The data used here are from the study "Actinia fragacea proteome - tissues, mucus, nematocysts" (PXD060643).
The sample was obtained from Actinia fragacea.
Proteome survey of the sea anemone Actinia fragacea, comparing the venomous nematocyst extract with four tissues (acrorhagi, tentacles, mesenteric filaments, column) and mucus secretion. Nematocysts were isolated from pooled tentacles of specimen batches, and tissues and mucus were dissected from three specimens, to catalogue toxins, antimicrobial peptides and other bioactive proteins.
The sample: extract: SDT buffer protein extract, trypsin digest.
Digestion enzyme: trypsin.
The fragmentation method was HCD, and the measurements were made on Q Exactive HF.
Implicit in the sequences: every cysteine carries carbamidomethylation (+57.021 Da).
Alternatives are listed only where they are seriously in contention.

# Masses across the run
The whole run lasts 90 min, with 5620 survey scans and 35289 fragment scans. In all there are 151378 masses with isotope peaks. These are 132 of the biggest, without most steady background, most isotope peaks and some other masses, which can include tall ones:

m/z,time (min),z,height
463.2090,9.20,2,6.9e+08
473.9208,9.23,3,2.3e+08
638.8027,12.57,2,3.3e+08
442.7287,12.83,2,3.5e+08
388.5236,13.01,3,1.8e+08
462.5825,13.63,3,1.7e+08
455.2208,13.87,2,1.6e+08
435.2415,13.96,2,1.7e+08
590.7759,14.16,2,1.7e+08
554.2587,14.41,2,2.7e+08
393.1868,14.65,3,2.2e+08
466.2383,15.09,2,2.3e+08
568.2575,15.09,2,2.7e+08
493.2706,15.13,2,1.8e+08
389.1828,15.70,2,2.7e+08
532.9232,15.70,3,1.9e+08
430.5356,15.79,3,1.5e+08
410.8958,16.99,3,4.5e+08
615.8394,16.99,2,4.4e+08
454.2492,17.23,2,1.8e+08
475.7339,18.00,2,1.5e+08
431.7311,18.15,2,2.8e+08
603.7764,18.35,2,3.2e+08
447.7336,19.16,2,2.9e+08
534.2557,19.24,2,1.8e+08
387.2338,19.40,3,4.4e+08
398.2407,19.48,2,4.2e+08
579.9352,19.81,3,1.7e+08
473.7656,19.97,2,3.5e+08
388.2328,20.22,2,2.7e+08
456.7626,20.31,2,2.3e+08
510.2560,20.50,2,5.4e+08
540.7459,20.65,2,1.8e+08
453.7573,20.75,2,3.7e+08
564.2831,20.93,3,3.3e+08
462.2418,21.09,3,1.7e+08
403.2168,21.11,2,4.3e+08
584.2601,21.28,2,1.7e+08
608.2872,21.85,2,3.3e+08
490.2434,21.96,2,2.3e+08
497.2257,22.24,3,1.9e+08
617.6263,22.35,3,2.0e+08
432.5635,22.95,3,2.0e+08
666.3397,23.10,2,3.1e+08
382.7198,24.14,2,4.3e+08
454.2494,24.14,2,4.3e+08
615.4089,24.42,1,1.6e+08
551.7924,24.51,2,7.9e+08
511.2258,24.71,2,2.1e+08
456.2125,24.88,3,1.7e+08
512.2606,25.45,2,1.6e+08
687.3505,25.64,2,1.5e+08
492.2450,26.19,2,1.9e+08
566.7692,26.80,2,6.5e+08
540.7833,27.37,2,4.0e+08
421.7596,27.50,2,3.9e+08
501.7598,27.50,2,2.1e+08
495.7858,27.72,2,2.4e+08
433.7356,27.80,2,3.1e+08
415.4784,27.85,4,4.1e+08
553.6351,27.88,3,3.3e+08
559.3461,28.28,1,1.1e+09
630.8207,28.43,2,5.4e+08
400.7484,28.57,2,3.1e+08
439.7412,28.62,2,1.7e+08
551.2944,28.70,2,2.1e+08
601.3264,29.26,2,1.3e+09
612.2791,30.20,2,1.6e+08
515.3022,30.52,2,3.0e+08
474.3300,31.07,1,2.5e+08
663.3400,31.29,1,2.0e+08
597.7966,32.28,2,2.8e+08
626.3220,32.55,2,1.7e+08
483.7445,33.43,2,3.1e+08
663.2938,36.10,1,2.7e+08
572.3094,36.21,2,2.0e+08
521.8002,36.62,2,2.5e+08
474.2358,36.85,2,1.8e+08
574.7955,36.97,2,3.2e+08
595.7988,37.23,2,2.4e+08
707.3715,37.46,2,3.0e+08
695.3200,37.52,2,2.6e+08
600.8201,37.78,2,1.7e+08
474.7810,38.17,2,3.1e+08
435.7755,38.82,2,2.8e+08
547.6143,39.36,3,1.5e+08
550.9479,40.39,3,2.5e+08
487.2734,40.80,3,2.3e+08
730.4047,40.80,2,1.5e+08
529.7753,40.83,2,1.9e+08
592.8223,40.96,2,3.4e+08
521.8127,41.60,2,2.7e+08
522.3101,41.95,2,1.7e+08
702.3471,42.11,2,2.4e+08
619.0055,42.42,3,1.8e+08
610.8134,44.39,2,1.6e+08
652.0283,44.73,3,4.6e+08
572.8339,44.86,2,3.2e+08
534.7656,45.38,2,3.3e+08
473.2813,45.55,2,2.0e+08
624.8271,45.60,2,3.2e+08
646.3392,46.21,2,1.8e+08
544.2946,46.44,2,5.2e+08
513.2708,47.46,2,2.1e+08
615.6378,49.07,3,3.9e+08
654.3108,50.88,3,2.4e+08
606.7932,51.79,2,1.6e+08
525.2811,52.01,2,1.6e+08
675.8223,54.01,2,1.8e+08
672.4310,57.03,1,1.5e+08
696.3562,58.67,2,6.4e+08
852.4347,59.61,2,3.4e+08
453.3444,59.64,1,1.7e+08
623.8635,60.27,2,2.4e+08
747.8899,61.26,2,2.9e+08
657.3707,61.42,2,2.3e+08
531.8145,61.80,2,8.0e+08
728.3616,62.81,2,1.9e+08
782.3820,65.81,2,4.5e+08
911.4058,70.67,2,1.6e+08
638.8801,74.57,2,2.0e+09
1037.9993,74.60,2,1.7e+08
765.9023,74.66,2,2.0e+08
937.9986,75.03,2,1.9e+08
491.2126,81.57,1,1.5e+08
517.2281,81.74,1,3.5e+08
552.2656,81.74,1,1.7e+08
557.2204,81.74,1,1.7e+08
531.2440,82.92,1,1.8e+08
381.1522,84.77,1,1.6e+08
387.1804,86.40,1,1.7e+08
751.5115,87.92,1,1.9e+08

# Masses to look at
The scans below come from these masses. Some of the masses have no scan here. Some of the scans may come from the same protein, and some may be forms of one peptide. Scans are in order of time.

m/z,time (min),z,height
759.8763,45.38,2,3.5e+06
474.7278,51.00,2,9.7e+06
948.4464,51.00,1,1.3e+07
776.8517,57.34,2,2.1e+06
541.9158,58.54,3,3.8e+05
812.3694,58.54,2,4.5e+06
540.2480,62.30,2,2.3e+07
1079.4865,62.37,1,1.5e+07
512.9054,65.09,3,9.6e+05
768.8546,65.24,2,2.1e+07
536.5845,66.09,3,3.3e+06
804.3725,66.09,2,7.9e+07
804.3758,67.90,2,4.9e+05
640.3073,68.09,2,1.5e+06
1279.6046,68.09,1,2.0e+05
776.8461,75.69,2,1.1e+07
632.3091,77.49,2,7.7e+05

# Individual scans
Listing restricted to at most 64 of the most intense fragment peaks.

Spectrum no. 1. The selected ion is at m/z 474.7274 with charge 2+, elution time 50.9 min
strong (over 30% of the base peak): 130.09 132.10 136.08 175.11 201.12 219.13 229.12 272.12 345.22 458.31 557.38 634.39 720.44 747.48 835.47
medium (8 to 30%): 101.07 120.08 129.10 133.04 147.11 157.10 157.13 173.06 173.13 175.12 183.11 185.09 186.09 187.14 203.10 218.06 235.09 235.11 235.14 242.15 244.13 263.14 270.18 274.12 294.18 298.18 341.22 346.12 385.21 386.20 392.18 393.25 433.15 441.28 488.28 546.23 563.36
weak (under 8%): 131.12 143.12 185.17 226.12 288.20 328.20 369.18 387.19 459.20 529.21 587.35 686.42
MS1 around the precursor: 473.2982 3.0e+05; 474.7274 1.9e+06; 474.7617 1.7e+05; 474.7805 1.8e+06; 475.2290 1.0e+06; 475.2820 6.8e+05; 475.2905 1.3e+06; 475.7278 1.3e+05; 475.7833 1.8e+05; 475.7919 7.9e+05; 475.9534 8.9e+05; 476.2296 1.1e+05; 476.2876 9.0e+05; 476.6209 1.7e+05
Peptide candidates:
  DGVLCGQSL: 99%
From: GFP-like non-fluorescent chromoprotein FP595 (LOC116287602, A0A6P8H3W9, Actinia tenebrosa)
Ions assigned: 132.10: y(1); 219.13: y(2); 173.06: b(2); 272.12: b(3); 385.21: b(4); 201.12: y(2)-H2O; 386.20: y(4)-H2O; 387.19: y(4)-NH3; 546.23: y(5)-H2O; 244.13: a(3); 270.18: GVL internal; 346.12: CGQ internal; 433.15: CGQS internal; 459.20: LCGQ internal; 101.07: immonium Q; 133.04: immonium C(cam)

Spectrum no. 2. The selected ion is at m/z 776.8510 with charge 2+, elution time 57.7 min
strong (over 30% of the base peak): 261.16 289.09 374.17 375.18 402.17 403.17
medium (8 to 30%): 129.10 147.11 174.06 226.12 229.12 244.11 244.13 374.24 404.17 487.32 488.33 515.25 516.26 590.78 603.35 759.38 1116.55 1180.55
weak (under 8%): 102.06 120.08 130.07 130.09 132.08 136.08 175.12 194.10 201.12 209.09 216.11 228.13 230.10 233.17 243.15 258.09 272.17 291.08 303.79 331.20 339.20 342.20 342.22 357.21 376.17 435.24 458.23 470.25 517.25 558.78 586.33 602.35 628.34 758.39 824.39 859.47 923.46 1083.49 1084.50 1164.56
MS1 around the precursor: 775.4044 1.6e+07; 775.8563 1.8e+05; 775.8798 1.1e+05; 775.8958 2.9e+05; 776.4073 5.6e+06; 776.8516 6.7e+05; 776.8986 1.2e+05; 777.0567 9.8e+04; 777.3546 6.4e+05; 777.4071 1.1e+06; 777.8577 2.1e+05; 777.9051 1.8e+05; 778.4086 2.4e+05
Peptide candidates:
  GWEPCVEM(+15.99)LYPR: 85%
From: GFP-like non-fluorescent chromoprotein FP595 (LOC116287602, A0A6P8H3W9, Actinia tenebrosa)
Ions assigned: 175.12: y(1); 272.17: y(2); 435.24: y(3); 824.39: y(6); 923.46: y(7); 1083.49: y(8); 1180.55: y(9); 590.78: y(9)(2+); 244.11: b(2); 859.47: y(7)-CH4SO; 1116.55: y(9)-CH4SO; 558.78: y(9)-CH4SO(2+); 216.11: a(2); 102.06: immonium E; 136.08: immonium Y; 1084.50: y(8)+i

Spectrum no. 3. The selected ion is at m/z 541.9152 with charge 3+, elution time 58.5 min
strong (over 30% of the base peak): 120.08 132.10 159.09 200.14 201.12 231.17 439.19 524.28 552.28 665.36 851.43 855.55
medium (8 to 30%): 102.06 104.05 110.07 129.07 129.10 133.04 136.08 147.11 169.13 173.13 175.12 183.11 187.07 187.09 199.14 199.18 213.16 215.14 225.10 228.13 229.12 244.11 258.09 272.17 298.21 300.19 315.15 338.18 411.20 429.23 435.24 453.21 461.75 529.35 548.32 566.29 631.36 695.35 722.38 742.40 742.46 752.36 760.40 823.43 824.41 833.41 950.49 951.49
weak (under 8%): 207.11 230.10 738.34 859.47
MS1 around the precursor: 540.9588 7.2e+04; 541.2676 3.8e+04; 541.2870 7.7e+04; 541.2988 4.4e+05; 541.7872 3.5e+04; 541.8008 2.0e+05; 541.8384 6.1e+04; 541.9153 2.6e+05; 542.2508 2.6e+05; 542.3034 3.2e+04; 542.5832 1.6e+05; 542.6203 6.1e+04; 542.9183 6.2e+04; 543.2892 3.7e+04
Relative to scan 2, the neutral mass is about 71.04 Da heavier. Recurring here: scan 2's y(1), y(2) and y(3). Moved by the same mass: that scan's b(2) to 315.15 (b(3) here).
Peptide candidates:
  AGWEPCVEM(+15.99)LYPR: 95%
From: GFP-like non-fluorescent chromoprotein FP595 (LOC116287602, A0A6P8H3W9, Actinia tenebrosa)
Ions assigned: 175.12: y(1); 272.17: y(2); 435.24: y(3); 548.32: y(4); 695.35: y(5); 129.07: b(2); 315.15: b(3); 631.36: y(5)-CH4SO; 760.40: y(6)-CH4SO; 859.47: y(7)-CH4SO; 102.06: immonium E; 104.05: immonium M; 133.04: immonium C(cam); 136.08: immonium Y; 159.09: immonium W

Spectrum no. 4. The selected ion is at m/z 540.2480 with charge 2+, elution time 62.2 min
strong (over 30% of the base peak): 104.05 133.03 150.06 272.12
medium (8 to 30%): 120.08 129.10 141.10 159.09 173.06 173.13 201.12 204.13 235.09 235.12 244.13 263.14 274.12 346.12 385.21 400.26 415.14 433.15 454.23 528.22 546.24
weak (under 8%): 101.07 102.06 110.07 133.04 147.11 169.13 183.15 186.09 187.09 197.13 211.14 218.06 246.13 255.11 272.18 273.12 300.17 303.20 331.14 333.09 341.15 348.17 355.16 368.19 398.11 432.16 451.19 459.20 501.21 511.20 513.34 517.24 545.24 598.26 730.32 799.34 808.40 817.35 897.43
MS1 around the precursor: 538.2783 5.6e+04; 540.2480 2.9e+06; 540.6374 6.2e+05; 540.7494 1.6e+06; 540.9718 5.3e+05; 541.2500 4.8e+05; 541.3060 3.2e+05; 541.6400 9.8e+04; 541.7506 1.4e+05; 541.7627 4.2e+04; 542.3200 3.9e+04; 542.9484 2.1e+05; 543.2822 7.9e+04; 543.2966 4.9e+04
Against scan 1, the neutral mass is about 131.04 Da heavier. The peaks in common include that scan's b(2), b(3) and b(4). Moved by the same mass: that scan's y(1) to 263.14 (y(2) here).
Peptide candidates:
  DGVLCGQSLM: 99%
From: GFP-like non-fluorescent chromoprotein FP595 (LOC116287602, A0A6P8H3W9, Actinia tenebrosa)
Ions assigned: 150.06: y(1); 263.14: y(2); 173.06: b(2); 272.12: b(3); 385.21: b(4); 545.24: b(5); 730.32: b(7); 817.35: b(8); 517.24: y(5)-H2O; 799.34: b(8)-H2O; 244.13: a(3); 255.11: GQS-H2O internal; 273.12: GQS internal; 331.14: LCG internal; 346.12: CGQ internal; 433.15: CGQS internal; 459.20: LCGQ internal; 101.07: immonium Q; 104.05: immonium M; 133.04: immonium C(cam)

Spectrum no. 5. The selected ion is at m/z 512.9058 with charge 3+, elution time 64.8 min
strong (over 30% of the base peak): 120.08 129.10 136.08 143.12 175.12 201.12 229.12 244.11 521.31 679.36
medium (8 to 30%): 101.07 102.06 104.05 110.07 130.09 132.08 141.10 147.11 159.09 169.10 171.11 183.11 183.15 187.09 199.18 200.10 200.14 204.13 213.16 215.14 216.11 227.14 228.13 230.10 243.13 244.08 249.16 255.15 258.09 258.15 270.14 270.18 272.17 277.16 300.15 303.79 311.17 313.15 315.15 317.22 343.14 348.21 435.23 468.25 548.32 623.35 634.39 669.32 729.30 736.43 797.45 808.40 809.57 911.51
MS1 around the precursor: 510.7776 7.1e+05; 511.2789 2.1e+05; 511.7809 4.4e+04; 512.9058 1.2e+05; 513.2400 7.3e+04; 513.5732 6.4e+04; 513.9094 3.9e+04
Relative to scan 2, the neutral mass is about 15.99 Da lighter. Recurring here: that scan's b(2), y(1), y(2) and y(3). Shifted by that mass: scan 2's y(6) to 808.40.
Peptide candidates:
  GWEPCVEMLYPR: 99%
From: GFP-like non-fluorescent chromoprotein FP595 (LOC116287602, A0A6P8H3W9, Actinia tenebrosa)
Ions assigned: 175.12: y(1); 272.17: y(2); 435.23: y(3); 548.32: y(4); 679.36: y(5); 808.40: y(6); 244.11: b(2); 729.30: b(6); 255.15: y(2)-NH3; 216.11: a(2); 102.06: immonium E; 104.05: immonium M; 136.08: immonium Y; 159.09: immonium W

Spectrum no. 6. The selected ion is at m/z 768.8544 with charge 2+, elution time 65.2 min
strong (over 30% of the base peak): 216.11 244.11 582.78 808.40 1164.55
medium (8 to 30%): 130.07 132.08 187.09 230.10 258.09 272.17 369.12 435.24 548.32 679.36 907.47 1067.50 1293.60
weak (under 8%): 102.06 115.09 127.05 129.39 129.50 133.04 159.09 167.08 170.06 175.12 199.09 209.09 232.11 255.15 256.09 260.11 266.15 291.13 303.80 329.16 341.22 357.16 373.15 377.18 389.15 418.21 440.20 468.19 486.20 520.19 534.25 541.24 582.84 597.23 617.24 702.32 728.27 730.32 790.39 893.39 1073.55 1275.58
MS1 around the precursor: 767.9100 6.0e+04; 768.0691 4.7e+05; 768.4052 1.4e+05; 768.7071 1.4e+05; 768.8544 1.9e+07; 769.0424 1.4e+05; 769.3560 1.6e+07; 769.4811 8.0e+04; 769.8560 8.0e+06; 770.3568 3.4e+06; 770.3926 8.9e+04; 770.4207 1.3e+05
The same neutral mass as scan 5, in a different charge state and at about the same time. Shared peaks include that scan's b(2), y(1), y(2), y(3), y(4), y(5) and y(6).
Peptide candidates:
  GWEPCVEMLYPR: 99%
From: GFP-like non-fluorescent chromoprotein FP595 (LOC116287602, A0A6P8H3W9, Actinia tenebrosa)
Ions assigned: 175.12: y(1); 272.17: y(2); 435.24: y(3); 548.32: y(4); 679.36: y(5); 808.40: y(6); 907.47: y(7); 1067.50: y(8); 534.25: y(8)(2+); 1164.55: y(9); 582.78: y(9)(2+); 1293.60: y(10); 244.11: b(2); 373.15: b(3); 255.15: y(2)-NH3; 418.21: y(3)-NH3; 790.39: y(6)-H2O; 1275.58: y(10)-H2O; 216.11: a(2); 230.10: PC-CO internal; 232.11: CV-CO internal; 258.09: PC internal; 260.11: CV internal; 357.16: PCV internal; 389.15: CVE internal; 486.20: EPCV internal; 520.19: CVEM internal; 617.24: PCVEM internal; 730.32: PCVEML internal; 102.06: immonium E; 133.04: immonium C(cam); 159.09: immonium W

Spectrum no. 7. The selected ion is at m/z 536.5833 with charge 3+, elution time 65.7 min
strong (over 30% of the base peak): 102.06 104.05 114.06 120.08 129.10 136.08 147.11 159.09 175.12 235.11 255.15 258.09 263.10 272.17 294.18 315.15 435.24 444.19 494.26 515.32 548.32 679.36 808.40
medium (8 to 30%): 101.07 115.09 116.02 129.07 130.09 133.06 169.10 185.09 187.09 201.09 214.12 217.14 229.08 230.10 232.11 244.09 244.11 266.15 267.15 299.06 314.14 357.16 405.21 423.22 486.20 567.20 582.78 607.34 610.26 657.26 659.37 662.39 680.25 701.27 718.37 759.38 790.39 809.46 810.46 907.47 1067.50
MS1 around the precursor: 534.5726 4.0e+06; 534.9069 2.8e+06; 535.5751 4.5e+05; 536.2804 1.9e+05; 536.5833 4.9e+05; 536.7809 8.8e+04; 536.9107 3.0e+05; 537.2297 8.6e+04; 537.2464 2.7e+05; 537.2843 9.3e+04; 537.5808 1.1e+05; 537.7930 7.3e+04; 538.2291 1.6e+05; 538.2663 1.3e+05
Compared with scan 3, the neutral mass is about 16.00 Da lighter. Recurring here: scan 3's b(2), b(3), y(1), y(2), y(3) and y(4). Shifted by that mass: that scan's y(5) to 679.36.
Peptide candidates:
  AGWEPCVEMLYPR: 99%
From: GFP-like non-fluorescent chromoprotein FP595 (LOC116287602, A0A6P8H3W9, Actinia tenebrosa)
Ions assigned: 175.12: y(1); 272.17: y(2); 435.24: y(3); 548.32: y(4); 679.36: y(5); 808.40: y(6); 907.47: y(7); 1067.50: y(8); 582.78: y(9)(2+); 129.07: b(2); 315.15: b(3); 444.19: b(4); 701.27: b(6); 255.15: y(2)-NH3; 266.15: y(4)-NH3(2+); 790.39: y(6)-H2O; 101.07: a(2); 357.16: PCV internal; 486.20: EPCV internal; 102.06: immonium E; 104.05: immonium M; 136.08: immonium Y; 159.09: immonium W

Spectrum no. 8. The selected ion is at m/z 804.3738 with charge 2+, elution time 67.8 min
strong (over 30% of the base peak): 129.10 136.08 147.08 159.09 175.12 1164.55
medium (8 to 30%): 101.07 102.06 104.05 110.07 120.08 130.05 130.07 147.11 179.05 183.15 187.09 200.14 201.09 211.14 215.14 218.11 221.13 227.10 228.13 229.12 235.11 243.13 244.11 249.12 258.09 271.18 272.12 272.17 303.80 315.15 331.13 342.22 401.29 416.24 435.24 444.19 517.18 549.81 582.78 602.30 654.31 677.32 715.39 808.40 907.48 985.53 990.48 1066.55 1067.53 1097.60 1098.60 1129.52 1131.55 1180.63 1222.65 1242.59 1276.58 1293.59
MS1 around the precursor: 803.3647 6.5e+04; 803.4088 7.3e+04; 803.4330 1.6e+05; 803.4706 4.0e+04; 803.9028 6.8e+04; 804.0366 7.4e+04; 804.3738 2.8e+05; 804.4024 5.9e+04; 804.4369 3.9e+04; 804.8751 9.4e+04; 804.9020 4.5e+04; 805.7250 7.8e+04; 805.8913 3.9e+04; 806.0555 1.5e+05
Same neutral mass as scan 7, at another charge, but 2 min later. Shared peaks include that scan's b(3), b(4), y(1), y(2), y(3), y(6), y(7) and y(9)(2+).
Peptide candidates:
  AGWEPCVEMLYPR: 99%
From: GFP-like non-fluorescent chromoprotein FP595 (LOC116287602, A0A6P8H3W9, Actinia tenebrosa)
Ions assigned: 175.12: y(1); 272.17: y(2); 435.24: y(3); 808.40: y(6); 907.48: y(7); 1164.55: y(9); 582.78: y(9)(2+); 1293.59: y(10); 315.15: b(3); 444.19: b(4); 1276.58: y(10)-NH3; 101.07: a(2); 102.06: immonium E; 104.05: immonium M; 136.08: immonium Y; 159.09: immonium W

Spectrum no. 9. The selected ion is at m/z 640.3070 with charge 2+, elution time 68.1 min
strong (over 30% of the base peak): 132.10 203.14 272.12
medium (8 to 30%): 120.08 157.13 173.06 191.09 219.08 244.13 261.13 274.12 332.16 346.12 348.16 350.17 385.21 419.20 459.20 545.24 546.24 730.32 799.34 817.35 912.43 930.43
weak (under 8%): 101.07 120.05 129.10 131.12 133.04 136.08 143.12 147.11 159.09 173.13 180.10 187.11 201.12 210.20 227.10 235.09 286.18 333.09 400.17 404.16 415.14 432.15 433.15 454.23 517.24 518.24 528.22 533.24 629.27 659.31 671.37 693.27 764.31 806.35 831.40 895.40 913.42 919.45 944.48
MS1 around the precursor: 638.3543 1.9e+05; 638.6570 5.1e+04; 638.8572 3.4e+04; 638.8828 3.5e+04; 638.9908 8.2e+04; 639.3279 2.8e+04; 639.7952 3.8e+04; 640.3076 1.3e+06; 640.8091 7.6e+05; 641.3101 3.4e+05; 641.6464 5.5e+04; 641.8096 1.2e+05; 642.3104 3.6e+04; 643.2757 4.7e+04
Relative to scan 4, this peptide measures about 200.12 Da heavier. Shared peaks include scan 4's b(2), b(3), b(4), b(5), b(7) and b(8). Shifted by that mass: that scan's y(1) to 350.17 (y(3) here).
Peptide candidates:
  DGVLCGQSLM(+15.99)AL: 99%
From: GFP-like non-fluorescent chromoprotein FP595 (LOC116287602, A0A6P8H3W9, Actinia tenebrosa)
Ions assigned: 132.10: y(1); 203.14: y(2); 350.17: y(3); 895.40: y(8); 173.06: b(2); 272.12: b(3); 385.21: b(4); 545.24: b(5); 730.32: b(7); 817.35: b(8); 930.43: b(9); 286.18: y(3)-CH4SO; 332.16: y(3)-H2O; 671.37: y(7)-CH4SO; 831.40: y(8)-CH4SO; 944.48: y(9)-CH4SO; 799.34: b(8)-H2O; 912.43: b(9)-H2O; 913.42: b(9)-NH3; 244.13: a(3); 517.24: a(5); 173.13: SL-CO internal; 191.09: M(+15.99)A-CO internal; 201.12: SL internal; 219.08: M(+15.99)A internal; 261.13: LM(+15.99) internal; 274.12: LC internal; 346.12: CGQ internal; 348.16: SLM(+15.99) internal; 419.20: SLM(+15.99)A internal; 433.15: CGQS internal; 459.20: LCGQ internal; 101.07: immonium Q; 133.04: immonium C(cam)

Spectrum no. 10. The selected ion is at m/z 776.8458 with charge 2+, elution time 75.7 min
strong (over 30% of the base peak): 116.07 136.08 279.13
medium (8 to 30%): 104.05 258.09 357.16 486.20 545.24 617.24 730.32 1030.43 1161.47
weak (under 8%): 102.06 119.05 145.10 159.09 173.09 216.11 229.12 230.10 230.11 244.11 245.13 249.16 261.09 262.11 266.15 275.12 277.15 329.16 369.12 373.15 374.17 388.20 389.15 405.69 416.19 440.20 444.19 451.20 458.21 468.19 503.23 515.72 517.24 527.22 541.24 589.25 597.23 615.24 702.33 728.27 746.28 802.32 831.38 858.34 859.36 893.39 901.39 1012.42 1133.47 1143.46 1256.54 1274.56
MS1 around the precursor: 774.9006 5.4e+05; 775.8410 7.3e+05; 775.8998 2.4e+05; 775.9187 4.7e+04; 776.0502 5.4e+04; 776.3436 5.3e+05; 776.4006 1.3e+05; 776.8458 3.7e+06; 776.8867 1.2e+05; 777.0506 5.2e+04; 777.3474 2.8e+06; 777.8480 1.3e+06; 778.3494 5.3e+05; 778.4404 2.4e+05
Peptide candidates:
  TAGWEPCVEMLYP: 99%
From: GFP-like non-fluorescent chromoprotein FP595 (LOC116287602, A0A6P8H3W9, Actinia tenebrosa)
Ions assigned: 116.07: y(1); 279.13: y(2); 173.09: b(2); 230.11: b(3); 416.19: b(4); 545.24: b(5); 802.32: b(7); 901.39: b(8); 1030.43: b(9); 1161.47: b(10); 1274.56: b(11); 893.39: y(7)-H2O; 527.22: b(5)-H2O; 1012.42: b(9)-H2O; 1143.46: b(10)-H2O; 1256.54: b(11)-H2O; 145.10: a(2); 388.20: a(4); 517.24: a(5); 1133.47: a(10); 216.11: GW-CO internal; 229.12: VE internal; 230.10: PC-CO internal; 244.11: GW internal; 245.13: ML internal; 249.16: LY-CO internal; 258.09: PC internal; 261.09: EM internal; 277.15: LY internal; 357.16: PCV internal; 373.15: GWE internal; 374.17: EML internal; 389.15: CVE internal; 444.19: AGWE internal; 486.20: EPCV internal; 617.24: PCVEM internal; 730.32: PCVEML internal; 102.06: immonium E; 104.05: immonium M; 136.08: immonium Y; 159.09: immonium W

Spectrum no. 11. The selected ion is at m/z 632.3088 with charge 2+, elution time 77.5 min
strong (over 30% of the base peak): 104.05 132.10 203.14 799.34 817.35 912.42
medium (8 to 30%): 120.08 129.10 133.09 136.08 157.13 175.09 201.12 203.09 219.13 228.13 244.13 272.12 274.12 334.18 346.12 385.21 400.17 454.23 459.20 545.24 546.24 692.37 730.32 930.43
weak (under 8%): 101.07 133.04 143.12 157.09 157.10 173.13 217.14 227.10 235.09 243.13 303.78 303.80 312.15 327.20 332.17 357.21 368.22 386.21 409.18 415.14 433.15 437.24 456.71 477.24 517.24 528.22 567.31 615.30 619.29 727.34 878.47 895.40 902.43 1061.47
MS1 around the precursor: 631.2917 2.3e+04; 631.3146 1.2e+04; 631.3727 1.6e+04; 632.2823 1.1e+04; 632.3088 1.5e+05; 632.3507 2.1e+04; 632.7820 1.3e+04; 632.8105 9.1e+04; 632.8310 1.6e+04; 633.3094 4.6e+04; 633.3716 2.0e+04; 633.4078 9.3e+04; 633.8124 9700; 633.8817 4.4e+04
Relative to scan 9, the neutral mass is about 16.00 Da lighter. Recurring here: scan 9's b(3), b(4), b(5), b(7), b(8), b(9), y(1) and y(2). Moved by the same mass: scan 9's y(3) to 334.18.
Peptide candidates:
  DGVLCGQSLMAL: 99%
From: GFP-like non-fluorescent chromoprotein FP595 (LOC116287602, A0A6P8H3W9, Actinia tenebrosa)
Ions assigned: 132.10: y(1); 203.14: y(2); 334.18: y(3); 272.12: b(3); 385.21: b(4); 545.24: b(5); 730.32: b(7); 817.35: b(8); 930.43: b(9); 1061.47: b(10); 799.34: b(8)-H2O; 912.42: b(9)-H2O; 244.13: a(3); 357.21: a(4); 517.24: a(5); 129.10: GV-CO internal; 157.10: GV internal; 173.13: SL-CO internal; 175.09: MA-CO internal; 201.12: SL internal; 203.09: MA internal; 274.12: LC internal; 332.17: SLM internal; 346.12: CGQ internal; 433.15: CGQS internal; 459.20: LCGQ internal; 101.07: immonium Q; 104.05: immonium M; 133.04: immonium C(cam)

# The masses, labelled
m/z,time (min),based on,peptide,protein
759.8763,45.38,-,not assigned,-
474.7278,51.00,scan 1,DGVLCGQSL,GFP-like non-fluorescent chromoprotein FP595 (A0A6P8H3W9)
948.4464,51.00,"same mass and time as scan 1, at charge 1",DGVLCGQSL,GFP-like non-fluorescent chromoprotein FP595 (A0A6P8H3W9)
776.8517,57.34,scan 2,GWEPCVEM(+15.99)LYPR,GFP-like non-fluorescent chromoprotein FP595 (A0A6P8H3W9)
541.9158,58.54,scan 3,AGWEPCVEM(+15.99)LYPR,GFP-like non-fluorescent chromoprotein FP595 (A0A6P8H3W9)
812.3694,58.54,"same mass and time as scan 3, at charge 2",AGWEPCVEM(+15.99)LYPR,GFP-like non-fluorescent chromoprotein FP595 (A0A6P8H3W9)
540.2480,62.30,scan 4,DGVLCGQSLM,GFP-like non-fluorescent chromoprotein FP595 (A0A6P8H3W9)
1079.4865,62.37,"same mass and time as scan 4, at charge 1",DGVLCGQSLM,GFP-like non-fluorescent chromoprotein FP595 (A0A6P8H3W9)
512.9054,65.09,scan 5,GWEPCVEMLYPR,GFP-like non-fluorescent chromoprotein FP595 (A0A6P8H3W9)
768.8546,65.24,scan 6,GWEPCVEMLYPR,GFP-like non-fluorescent chromoprotein FP595 (A0A6P8H3W9)
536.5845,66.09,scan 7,AGWEPCVEMLYPR,GFP-like non-fluorescent chromoprotein FP595 (A0A6P8H3W9)
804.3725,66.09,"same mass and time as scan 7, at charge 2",AGWEPCVEMLYPR,GFP-like non-fluorescent chromoprotein FP595 (A0A6P8H3W9)
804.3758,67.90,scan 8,AGWEPCVEMLYPR,GFP-like non-fluorescent chromoprotein FP595 (A0A6P8H3W9)
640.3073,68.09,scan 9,DGVLCGQSLM(+15.99)AL,GFP-like non-fluorescent chromoprotein FP595 (A0A6P8H3W9)
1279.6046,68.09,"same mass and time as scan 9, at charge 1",DGVLCGQSLM(+15.99)AL,GFP-like non-fluorescent chromoprotein FP595 (A0A6P8H3W9)
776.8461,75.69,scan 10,TAGWEPCVEMLYP,GFP-like non-fluorescent chromoprotein FP595 (A0A6P8H3W9)
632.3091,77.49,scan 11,DGVLCGQSLMAL,GFP-like non-fluorescent chromoprotein FP595 (A0A6P8H3W9)

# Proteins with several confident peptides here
- Scans 1, 2, 3, 4, 5, 6, 7, 8, 9, 10 and 11: 6 peptides of GFP-like non-fluorescent chromoprotein FP595 (LOC116287602, A0A6P8H3W9, Actinia tenebrosa). These scans cover residues 137-162 of its 231 residues.